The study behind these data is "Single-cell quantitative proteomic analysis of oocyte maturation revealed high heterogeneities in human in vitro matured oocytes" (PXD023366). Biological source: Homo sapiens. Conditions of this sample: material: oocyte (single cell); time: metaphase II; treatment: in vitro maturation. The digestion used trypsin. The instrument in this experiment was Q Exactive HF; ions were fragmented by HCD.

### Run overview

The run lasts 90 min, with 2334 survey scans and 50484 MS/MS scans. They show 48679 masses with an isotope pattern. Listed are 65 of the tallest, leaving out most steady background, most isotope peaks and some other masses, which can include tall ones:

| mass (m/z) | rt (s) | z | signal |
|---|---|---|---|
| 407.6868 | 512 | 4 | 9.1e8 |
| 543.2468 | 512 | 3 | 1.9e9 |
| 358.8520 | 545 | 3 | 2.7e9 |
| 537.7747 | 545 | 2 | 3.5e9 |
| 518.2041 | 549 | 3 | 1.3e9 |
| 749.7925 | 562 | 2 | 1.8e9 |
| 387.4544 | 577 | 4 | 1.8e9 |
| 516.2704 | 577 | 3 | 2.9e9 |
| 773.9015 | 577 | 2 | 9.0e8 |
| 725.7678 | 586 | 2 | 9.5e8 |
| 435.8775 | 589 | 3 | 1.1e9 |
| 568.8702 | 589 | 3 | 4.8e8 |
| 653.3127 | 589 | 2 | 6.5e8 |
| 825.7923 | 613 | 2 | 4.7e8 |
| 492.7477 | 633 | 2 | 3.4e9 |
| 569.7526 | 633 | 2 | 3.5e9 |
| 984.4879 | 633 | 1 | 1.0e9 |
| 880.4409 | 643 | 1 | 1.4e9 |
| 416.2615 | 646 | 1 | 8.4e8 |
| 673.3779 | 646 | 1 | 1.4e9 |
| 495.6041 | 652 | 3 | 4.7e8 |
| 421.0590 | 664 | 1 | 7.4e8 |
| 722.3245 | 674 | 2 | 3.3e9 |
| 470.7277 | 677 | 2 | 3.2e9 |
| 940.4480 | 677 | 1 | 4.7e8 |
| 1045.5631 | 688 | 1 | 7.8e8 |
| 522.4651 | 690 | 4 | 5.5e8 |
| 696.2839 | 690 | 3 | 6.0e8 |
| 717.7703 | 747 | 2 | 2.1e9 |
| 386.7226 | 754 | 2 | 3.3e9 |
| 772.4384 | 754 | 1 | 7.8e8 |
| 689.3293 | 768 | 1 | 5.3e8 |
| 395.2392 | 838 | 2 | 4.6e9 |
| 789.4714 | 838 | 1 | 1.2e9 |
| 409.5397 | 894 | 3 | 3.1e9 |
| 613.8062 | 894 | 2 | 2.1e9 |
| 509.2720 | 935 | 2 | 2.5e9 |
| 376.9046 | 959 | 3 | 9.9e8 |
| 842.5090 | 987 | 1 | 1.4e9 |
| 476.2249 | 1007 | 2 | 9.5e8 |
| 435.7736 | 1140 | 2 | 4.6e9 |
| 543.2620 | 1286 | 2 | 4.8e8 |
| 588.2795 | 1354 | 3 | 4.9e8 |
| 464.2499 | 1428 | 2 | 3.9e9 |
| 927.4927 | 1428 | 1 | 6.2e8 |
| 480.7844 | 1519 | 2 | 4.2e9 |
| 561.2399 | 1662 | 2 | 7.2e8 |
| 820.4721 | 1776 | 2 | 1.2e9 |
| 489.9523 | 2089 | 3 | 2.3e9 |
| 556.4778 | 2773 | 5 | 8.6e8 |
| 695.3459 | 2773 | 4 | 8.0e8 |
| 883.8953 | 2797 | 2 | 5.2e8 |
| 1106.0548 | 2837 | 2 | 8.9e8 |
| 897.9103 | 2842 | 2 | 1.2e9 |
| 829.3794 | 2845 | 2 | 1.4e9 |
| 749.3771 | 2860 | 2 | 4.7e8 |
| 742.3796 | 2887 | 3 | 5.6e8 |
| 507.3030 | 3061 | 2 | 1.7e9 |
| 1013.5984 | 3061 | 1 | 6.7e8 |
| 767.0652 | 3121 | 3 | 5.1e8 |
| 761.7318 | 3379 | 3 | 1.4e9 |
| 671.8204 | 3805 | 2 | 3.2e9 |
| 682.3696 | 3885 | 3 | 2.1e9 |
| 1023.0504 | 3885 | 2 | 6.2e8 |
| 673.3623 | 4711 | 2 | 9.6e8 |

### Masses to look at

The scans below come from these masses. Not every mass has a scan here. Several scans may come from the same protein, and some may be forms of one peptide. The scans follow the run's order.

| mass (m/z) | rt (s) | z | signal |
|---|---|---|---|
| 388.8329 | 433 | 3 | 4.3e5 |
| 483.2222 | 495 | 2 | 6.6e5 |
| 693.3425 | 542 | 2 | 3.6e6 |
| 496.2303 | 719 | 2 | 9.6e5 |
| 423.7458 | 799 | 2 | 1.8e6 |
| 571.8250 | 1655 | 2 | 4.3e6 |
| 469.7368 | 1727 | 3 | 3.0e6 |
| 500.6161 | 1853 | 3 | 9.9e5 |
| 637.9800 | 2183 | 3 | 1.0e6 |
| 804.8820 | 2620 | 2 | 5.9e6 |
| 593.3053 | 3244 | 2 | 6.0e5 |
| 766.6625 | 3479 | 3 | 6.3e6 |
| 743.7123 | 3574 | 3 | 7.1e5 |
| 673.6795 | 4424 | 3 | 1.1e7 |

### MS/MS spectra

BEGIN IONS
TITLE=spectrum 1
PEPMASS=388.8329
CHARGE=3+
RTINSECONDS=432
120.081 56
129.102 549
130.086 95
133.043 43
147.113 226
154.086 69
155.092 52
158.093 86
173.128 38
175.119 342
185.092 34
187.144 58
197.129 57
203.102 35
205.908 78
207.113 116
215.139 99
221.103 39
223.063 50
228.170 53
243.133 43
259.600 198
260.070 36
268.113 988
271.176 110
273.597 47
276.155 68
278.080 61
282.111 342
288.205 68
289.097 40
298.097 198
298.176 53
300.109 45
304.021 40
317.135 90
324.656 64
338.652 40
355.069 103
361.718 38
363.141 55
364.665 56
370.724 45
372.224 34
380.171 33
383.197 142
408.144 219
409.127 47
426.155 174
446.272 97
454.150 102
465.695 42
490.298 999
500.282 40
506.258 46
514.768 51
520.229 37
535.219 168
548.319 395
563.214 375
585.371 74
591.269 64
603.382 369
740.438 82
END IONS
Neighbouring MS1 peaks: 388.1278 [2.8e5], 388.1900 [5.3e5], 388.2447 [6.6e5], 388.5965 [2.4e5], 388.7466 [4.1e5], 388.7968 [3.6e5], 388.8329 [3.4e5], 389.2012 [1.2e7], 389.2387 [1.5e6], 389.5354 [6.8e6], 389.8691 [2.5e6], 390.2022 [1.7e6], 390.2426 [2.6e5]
Peak assignments: 175.119 (y1), 520.229 (y4), 591.269 (y5), 364.665 (y6++), 465.695 (y8++), 158.093 (y1-NH3), 207.113 (a2), 120.081 (imm. F), 133.043 (imm. C(cam))
What it could be:
1. SFSDHAQC[+57.0215]GR | strong, 90%
Protein: Protein N-terminal asparagine amidohydrolase (NTAN1, Q96AB6)
Looks chimeric with: HC[+57.0215]QHLTTLR, charge 3, m/z 389.20; its peaks: 288.205 (y2), 298.097 (b2), 426.155 (b3), 490.298 (y4), 563.214 (b4), 603.382 (y5), 740.438 (y6)

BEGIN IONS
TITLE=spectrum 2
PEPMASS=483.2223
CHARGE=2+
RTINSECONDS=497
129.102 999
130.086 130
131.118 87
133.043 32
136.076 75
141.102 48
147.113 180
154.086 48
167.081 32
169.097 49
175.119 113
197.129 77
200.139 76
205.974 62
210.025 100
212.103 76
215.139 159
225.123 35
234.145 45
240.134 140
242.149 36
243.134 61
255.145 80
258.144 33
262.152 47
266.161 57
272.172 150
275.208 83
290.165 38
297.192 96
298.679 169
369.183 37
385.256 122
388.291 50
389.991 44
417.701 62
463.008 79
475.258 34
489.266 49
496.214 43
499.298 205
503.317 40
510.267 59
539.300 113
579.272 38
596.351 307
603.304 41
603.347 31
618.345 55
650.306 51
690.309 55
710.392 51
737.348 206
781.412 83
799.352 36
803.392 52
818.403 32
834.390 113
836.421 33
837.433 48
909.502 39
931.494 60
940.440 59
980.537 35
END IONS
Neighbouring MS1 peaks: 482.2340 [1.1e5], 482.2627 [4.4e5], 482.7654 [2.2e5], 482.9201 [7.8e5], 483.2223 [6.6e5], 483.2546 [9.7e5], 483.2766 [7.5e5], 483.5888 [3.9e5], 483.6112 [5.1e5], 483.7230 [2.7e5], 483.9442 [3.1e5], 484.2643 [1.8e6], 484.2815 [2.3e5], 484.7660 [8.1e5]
Peak assignments: 175.119 (y1), 262.152 (y2), 579.272 (y5), 650.306 (y6), 737.348 (y7), 834.390 (y8), 417.701 (y8++)
What it could be:
1. MPSASTESR | strong, 90%
Protein: E3 ubiquitin-protein ligase UHRF2 (UHRF2, Q96PU4)

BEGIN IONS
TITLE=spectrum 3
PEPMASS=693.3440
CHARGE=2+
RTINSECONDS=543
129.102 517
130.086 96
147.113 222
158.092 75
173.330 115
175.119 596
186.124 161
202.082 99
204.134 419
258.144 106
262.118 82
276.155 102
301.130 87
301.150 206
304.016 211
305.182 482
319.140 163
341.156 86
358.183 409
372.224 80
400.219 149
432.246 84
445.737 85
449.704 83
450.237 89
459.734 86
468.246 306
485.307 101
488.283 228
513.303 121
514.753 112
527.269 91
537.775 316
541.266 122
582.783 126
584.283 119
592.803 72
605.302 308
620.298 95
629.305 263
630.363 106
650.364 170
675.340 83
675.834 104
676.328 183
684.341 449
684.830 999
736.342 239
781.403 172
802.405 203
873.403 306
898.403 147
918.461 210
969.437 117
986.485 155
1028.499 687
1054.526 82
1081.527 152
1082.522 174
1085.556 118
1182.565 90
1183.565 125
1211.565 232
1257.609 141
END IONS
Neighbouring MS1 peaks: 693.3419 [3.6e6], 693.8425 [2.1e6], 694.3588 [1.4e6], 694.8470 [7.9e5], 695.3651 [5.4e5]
Peak assignments: 175.119 (y1), 488.283 (y4), 802.405 (y7), 1028.499 (y9), 514.753 (y9++), 592.803 (y10++), 202.082 (b2), 358.183 (b3), 584.283 (b5), 898.403 (b8), 449.704 (b8++), 969.437 (b9), 1082.522 (b10), 1211.565 (b11), 158.092 (y1-NH3), 400.219 (y3-NH3), 341.156 (b3-NH3), 1054.526 (a10), 1183.565 (a11), 684.341 (prec-H2O++), 684.830 (prec-NH3++)
What it could be:
1. NSRPEANEALER | very strong, 99%
Protein: Chloride intracellular channel protein 4 (CLIC4, Q9Y696)

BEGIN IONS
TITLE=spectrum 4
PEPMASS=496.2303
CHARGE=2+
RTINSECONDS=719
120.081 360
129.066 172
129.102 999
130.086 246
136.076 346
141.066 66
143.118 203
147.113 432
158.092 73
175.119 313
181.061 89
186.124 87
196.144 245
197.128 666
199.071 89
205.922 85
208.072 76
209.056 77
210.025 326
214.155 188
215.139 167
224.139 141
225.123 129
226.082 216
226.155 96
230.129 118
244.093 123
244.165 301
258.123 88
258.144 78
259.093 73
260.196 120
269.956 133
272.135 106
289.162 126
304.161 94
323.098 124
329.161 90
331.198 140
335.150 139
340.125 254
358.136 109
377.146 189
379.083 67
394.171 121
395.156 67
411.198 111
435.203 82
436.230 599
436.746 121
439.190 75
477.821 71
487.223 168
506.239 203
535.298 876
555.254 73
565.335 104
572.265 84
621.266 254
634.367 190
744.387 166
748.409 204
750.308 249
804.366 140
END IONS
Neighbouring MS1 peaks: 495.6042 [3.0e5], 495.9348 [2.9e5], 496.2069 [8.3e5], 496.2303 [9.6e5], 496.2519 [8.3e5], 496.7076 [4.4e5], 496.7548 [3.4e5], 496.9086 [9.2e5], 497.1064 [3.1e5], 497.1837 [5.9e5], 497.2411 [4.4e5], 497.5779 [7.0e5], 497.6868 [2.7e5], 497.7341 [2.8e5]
Peak assignments: 304.161 (y2), 435.203 (y3), 506.239 (y4), 621.266 (y5), 750.308 (y6), 224.139 (b2-H2O), 225.123 (b2-NH3), 214.155 (a2), 487.223 (prec-H2O++)
What it could be:
1. QLEDAMRE | strong, 90%
Protein: Probable inactive 1-aminocyclopropane-1-carboxylate synthase-like protein 2 (ACCSL, Q4AC99)

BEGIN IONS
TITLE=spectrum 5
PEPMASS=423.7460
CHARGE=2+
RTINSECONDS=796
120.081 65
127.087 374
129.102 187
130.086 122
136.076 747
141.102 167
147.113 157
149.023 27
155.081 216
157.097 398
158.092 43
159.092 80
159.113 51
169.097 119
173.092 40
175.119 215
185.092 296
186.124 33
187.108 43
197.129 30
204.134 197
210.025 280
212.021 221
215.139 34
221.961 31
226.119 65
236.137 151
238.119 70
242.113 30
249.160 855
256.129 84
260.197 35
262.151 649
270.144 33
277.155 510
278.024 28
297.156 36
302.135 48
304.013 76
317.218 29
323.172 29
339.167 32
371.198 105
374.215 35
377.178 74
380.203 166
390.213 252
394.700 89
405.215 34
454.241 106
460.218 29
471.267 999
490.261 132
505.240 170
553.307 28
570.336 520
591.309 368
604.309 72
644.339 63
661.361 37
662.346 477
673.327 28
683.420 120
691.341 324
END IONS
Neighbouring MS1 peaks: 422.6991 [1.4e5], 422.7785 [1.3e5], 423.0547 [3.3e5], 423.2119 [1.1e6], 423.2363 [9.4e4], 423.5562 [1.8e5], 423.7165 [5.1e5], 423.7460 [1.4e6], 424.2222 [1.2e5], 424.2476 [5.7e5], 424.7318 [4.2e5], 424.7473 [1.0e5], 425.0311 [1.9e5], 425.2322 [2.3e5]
Peak assignments: 175.119 (y1), 374.215 (y3), 471.267 (y4), 236.137 (y4++), 570.336 (y5), 683.420 (y6), 277.155 (b2), 158.092 (y1-NH3), 454.241 (y4-NH3), 553.307 (y5-NH3), 249.160 (a2), 297.156 (PQA internal), 136.076 (imm. Y)
What it could be:
1. YLVPQAR | very strong, 99%
Protein: Lon protease homolog, mitochondrial (LONP1, P36776)
Looks chimeric with: GPSVDWGK, charge 2, m/z 423.21; its peaks: 147.113 (y1), 155.081 (b2), 204.134 (y2), 242.113 (b3), 390.213 (y3), 505.240 (y4), 604.309 (y5), 691.341 (y6)

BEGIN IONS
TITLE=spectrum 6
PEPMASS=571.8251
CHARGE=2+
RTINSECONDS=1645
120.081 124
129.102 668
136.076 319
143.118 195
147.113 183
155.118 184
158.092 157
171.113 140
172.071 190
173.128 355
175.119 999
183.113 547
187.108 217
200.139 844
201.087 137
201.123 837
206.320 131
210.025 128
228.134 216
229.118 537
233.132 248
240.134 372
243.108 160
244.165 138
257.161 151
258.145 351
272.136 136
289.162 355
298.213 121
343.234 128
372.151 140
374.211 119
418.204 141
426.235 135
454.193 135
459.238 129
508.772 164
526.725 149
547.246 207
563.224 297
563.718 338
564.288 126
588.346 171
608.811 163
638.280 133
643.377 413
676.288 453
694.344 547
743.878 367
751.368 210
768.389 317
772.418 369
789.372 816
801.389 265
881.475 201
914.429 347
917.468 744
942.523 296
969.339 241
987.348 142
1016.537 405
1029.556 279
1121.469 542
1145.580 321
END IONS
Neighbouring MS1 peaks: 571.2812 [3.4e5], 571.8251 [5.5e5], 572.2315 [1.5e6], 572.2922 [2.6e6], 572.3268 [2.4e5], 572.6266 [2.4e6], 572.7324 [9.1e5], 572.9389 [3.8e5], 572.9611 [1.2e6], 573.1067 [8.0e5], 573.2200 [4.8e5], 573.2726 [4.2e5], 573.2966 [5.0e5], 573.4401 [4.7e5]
Peak assignments: 147.113 (y1), 643.377 (y6), 772.418 (y7), 942.523 (y9), 1029.556 (y10), 201.123 (b2), 258.145 (b3), 129.102 (y1-H2O), 257.161 (y2-H2O), 183.113 (b2-H2O), 240.134 (b3-H2O), 173.128 (a2), 426.235 (PSLQ internal)
What it could be:
1. LSGLEAPSLQK | strong, 95%
Protein: Transducin-like enhancer protein 7 (TLE7, A0A1W2PR48)

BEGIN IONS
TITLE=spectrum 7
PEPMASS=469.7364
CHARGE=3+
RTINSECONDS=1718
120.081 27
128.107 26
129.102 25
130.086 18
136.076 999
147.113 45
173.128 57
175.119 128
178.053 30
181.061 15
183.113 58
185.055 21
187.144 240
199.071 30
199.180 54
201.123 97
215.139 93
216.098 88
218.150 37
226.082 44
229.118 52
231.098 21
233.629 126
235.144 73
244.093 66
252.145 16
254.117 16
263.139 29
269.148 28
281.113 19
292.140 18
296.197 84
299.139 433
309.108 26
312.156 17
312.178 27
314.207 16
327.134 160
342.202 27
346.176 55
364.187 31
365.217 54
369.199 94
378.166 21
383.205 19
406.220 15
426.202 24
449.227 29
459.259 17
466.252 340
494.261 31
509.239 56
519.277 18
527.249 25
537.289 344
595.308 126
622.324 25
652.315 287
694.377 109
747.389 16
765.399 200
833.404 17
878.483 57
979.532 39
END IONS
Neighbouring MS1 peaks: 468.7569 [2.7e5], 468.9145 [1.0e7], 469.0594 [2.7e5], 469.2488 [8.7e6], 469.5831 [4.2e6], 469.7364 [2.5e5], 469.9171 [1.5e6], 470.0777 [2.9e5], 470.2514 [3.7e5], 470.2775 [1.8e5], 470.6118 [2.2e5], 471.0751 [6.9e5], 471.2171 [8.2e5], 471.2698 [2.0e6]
Peak assignments: no assignments
What it could be: no confident match
Part of the spectrum fits: YYVTIIDAPGHR, charge 3, m/z 468.91; its peaks: 175.119 (y1), 312.178 (y2), 327.134 (b2), 369.199 (y3), 426.202 (b3), 466.252 (y4), 527.249 (b4), 537.289 (y5), 652.315 (y6), 765.399 (y7), 878.483 (y8), 979.532 (y9)

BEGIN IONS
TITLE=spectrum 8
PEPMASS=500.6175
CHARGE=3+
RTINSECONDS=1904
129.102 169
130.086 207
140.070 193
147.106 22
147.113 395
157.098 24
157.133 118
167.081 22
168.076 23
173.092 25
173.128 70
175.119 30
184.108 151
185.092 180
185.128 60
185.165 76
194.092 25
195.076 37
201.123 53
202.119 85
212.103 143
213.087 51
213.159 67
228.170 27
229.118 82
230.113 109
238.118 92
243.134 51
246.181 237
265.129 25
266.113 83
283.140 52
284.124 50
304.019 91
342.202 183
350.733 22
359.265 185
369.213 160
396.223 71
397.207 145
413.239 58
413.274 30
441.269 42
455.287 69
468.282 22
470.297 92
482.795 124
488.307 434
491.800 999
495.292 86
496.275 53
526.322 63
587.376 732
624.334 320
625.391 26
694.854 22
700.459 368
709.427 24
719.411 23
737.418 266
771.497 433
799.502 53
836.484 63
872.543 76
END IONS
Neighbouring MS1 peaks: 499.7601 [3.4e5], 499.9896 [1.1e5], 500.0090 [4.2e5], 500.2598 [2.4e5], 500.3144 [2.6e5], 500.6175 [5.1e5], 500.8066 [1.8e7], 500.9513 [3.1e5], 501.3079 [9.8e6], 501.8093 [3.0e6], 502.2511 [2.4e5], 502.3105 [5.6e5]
Peak assignments: no assignments
What it could be: unknown

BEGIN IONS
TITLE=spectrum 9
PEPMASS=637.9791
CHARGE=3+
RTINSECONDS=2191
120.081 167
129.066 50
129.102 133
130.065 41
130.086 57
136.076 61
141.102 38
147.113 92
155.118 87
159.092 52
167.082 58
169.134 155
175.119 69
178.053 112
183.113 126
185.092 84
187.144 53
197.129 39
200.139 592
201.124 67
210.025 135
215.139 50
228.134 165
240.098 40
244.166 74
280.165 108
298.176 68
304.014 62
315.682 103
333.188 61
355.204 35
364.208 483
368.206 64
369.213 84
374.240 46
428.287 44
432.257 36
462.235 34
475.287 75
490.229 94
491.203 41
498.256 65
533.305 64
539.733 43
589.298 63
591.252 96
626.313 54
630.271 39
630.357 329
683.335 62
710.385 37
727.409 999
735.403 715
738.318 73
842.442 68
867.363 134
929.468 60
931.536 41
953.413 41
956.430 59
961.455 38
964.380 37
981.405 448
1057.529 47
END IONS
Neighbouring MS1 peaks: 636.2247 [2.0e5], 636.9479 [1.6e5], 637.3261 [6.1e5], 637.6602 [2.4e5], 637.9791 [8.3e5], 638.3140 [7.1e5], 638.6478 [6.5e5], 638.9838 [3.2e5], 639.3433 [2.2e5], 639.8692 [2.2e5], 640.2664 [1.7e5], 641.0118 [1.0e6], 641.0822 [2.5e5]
Peak assignments: 147.113 (y1), 374.240 (y4), 475.287 (y5), 735.403 (y7), 368.206 (y7++), 591.252 (b5), 738.318 (b6), 867.363 (b7), 981.405 (b8), 491.203 (b8++), 539.733 (b9++), 129.102 (y1-H2O), 130.086 (y1-NH3), 964.380 (b8-NH3), 953.413 (a8), 228.134 (GAV internal), 490.229 (PYTGA internal), 589.298 (PYTGAV internal), 120.081 (imm. F), 136.076 (imm. Y)
What it could be:
1. FRDGDFENPVPYTGAVK | very strong, 99%
Protein: Endoplasmic reticulum resident protein 29 (ERP29, P30040)

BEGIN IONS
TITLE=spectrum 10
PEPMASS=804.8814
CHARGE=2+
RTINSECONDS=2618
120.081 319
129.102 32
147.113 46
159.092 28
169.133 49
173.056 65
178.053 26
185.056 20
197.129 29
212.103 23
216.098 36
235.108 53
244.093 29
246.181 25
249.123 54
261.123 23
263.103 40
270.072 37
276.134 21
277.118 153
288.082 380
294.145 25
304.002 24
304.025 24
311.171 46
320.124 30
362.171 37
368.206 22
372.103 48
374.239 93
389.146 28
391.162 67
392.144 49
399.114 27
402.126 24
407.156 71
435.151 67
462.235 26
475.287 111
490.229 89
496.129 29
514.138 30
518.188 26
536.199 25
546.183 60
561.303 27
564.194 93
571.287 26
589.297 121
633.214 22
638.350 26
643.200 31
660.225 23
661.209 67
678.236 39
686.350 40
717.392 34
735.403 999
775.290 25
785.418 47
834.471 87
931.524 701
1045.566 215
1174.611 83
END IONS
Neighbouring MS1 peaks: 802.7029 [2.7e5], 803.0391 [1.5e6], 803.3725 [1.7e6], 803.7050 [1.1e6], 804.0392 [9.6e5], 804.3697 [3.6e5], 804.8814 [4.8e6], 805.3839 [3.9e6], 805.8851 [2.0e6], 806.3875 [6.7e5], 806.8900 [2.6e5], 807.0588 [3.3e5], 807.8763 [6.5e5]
Relative to scan 9, the neutral mass is about 303.17 Da lighter. Recurring here: that scan's y1, y4, y5, y7 and y7++. Shifted by that mass: scan 9's b5 to 288.082 (b3 here), b6 to 435.151 (b4 here), b7 to 564.194 (b5 here), b8 to 678.236 (b6 here).
Peak assignments: 147.113 (y1), 246.181 (y2), 374.239 (y4), 475.287 (y5), 638.350 (y6), 735.403 (y7), 368.206 (y7++), 834.471 (y8), 931.524 (y9), 1045.566 (y10), 1174.611 (y11), 173.056 (b2), 288.082 (b3), 435.151 (b4), 564.194 (b5), 678.236 (b6), 775.290 (b7), 129.102 (y1-H2O), 717.392 (y7-H2O), 270.072 (b3-H2O), 546.183 (b5-H2O), 660.225 (b6-H2O), 661.209 (b6-NH3), 407.156 (a4), 536.199 (a5), 169.133 (PV-CO internal), 197.129 (PV internal), 212.103 (NP internal), 216.098 (EN-CO internal), 235.108 (DF-CO internal), 244.093 (EN internal), 249.123 (FE-CO internal), 261.123 (PY internal), 263.103 (DF internal), 277.118 (FE internal), 311.171 (NPV internal), 320.124 (GDF internal), 362.171 (PYT internal), 391.162 (FEN internal), 392.144 (DFE internal), 490.229 (PYTGA internal), 589.297 (PYTGAV internal), 120.081 (imm. F)
What it could be:
1. DGDFENPVPYTGAVK | very strong, 99%
Protein: Endoplasmic reticulum resident protein 29 (ERP29, P30040)

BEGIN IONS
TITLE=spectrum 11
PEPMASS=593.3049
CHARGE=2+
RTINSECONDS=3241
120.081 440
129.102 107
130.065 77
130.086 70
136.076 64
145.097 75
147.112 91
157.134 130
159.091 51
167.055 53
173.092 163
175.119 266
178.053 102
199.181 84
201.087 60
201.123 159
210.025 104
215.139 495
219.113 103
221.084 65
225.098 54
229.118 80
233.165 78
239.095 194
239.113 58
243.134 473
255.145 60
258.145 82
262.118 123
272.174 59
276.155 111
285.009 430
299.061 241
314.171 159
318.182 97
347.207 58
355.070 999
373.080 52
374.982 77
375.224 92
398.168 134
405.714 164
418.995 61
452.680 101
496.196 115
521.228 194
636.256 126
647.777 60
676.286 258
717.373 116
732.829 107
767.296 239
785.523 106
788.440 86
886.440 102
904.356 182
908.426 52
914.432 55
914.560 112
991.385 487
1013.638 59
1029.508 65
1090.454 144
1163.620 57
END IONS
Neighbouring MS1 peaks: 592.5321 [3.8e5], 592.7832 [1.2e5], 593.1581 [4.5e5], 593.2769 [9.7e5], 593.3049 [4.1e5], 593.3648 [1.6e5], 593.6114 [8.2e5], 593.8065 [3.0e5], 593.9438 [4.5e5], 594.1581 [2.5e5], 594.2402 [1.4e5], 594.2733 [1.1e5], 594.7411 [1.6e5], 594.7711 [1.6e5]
Peak assignments: 175.119 (y1), 272.174 (y2), 788.440 (y7), 398.168 (b3), 914.432 (b8), 255.145 (y2-NH3), 908.426 (y8-NH3), 233.165 (a2), 886.440 (a8), 120.081 (imm. F)
What it could be:
1. LFDQAFGLPR, carrying a sodium ion in place of a proton (+21.982 Da) at an undetermined site | very weak, 25%
Protein: Heat shock protein beta-1 (HSPB1, P04792), if the peptide is right

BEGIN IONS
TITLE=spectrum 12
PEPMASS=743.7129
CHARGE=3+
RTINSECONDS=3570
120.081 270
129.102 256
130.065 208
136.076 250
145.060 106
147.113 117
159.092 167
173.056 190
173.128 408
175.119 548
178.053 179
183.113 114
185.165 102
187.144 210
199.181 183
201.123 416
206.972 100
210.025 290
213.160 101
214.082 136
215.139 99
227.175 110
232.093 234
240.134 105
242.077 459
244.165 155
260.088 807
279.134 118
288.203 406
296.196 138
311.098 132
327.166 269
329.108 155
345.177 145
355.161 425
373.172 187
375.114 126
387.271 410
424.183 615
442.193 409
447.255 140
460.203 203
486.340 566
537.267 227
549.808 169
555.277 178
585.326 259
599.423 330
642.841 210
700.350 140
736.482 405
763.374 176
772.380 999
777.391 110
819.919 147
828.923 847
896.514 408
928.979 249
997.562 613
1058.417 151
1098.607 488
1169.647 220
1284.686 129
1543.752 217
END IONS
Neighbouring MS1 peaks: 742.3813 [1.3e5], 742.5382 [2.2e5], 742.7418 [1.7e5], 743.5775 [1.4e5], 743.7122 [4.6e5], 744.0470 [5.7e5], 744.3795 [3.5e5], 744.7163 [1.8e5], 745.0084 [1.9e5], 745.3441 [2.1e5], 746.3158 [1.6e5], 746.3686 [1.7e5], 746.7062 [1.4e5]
Peak assignments: 175.119 (y1), 288.203 (y2), 387.271 (y3), 486.340 (y4), 599.423 (y5), 736.482 (y6), 896.514 (y7), 997.562 (y8), 1098.607 (y9), 549.808 (y9++), 1169.647 (y10), 585.326 (y10++), 642.841 (y11++), 700.350 (y12++), 1543.752 (y14), 772.380 (y14++), 828.923 (y15++), 928.979 (y17++), 173.056 (b2), 260.088 (b3), 373.172 (b4), 460.203 (b5), 763.374 (y14-H2O++), 819.919 (y15-H2O++), 242.077 (b3-H2O), 355.161 (b4-H2O), 442.193 (b5-H2O), 555.277 (b6-H2O), 145.060 (a2), 232.093 (a3), 345.177 (a4), 173.128 (SI-CO internal), 183.113 (SI-H2O internal), 185.165 (IV-CO internal), 199.181 (IL-CO internal), 201.123 (SI internal), 213.160 (IV internal), 227.175 (IL internal), 375.114 (GSDD internal)
What it could be:
1. DGSISILGSDDATTC[+57.0215]HIVVLR | very strong, 99%
Protein: Protein N-terminal asparagine amidohydrolase (NTAN1, Q96AB6)

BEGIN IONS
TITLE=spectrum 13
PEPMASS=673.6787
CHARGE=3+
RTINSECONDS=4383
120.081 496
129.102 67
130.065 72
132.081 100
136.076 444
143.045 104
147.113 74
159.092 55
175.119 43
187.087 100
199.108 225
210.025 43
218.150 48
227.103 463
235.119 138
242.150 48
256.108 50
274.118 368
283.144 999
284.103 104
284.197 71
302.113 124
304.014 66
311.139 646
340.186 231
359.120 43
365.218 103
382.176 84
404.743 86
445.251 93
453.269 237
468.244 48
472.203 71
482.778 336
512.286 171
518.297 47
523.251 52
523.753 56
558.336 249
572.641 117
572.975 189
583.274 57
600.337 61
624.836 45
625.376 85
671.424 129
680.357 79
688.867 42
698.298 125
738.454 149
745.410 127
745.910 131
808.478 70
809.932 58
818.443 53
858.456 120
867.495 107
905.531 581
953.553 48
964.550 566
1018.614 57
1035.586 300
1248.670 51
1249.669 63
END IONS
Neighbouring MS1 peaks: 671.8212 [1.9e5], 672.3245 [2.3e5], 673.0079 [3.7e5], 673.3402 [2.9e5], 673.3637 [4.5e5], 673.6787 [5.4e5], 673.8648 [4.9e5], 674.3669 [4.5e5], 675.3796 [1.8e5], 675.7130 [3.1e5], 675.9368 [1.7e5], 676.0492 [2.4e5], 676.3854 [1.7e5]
Peak assignments: no assignments
What it could be: none found
Part of the spectrum fits: DWPELQDDIPHILAQAR, charge 3, m/z 673.01; its peaks: 175.119 (y1), 302.113 (b2), 445.251 (y4), 558.336 (y5), 671.424 (y6), 808.478 (y7), 905.531 (y8), 1018.614 (y9), 1248.670 (y11)

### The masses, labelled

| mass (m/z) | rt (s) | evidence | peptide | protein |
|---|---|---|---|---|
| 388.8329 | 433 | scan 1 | SFSDHAQC[+57.0215]GR | NTAN1 |
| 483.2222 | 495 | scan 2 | MPSASTESR | UHRF2 |
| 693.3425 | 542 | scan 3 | NSRPEANEALER | CLIC4 |
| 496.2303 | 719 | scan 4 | QLEDAMRE | ACCSL |
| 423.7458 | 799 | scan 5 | YLVPQAR | LONP1 |
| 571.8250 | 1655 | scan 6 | LSGLEAPSLQK | TLE7 |
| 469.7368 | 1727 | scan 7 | unknown | - |
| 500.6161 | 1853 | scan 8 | unknown | - |
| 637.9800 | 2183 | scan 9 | FRDGDFENPVPYTGAVK | ERP29 |
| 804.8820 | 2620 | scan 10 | DGDFENPVPYTGAVK | ERP29 |
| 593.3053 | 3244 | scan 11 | LFDQAFGLPR with a sodium ion in place of a proton (+21.982 Da) (unlocalised) (only a guess) | HSPB1, if the peptide is right |
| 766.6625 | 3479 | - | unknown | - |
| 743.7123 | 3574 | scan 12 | DGSISILGSDDATTC[+57.0215]HIVVLR | NTAN1 |
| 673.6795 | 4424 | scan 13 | unknown | - |

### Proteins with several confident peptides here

- Scans 1 and 12: 2 peptides of Protein N-terminal asparagine amidohydrolase (NTAN1, Q96AB6). These scans cover residues 61-81 and 111-120 of its 310 residues.
- Scans 9 and 10: 2 peptides of Endoplasmic reticulum resident protein 29 (ERP29, P30040). These scans cover residues 121-137 of its 261 residues.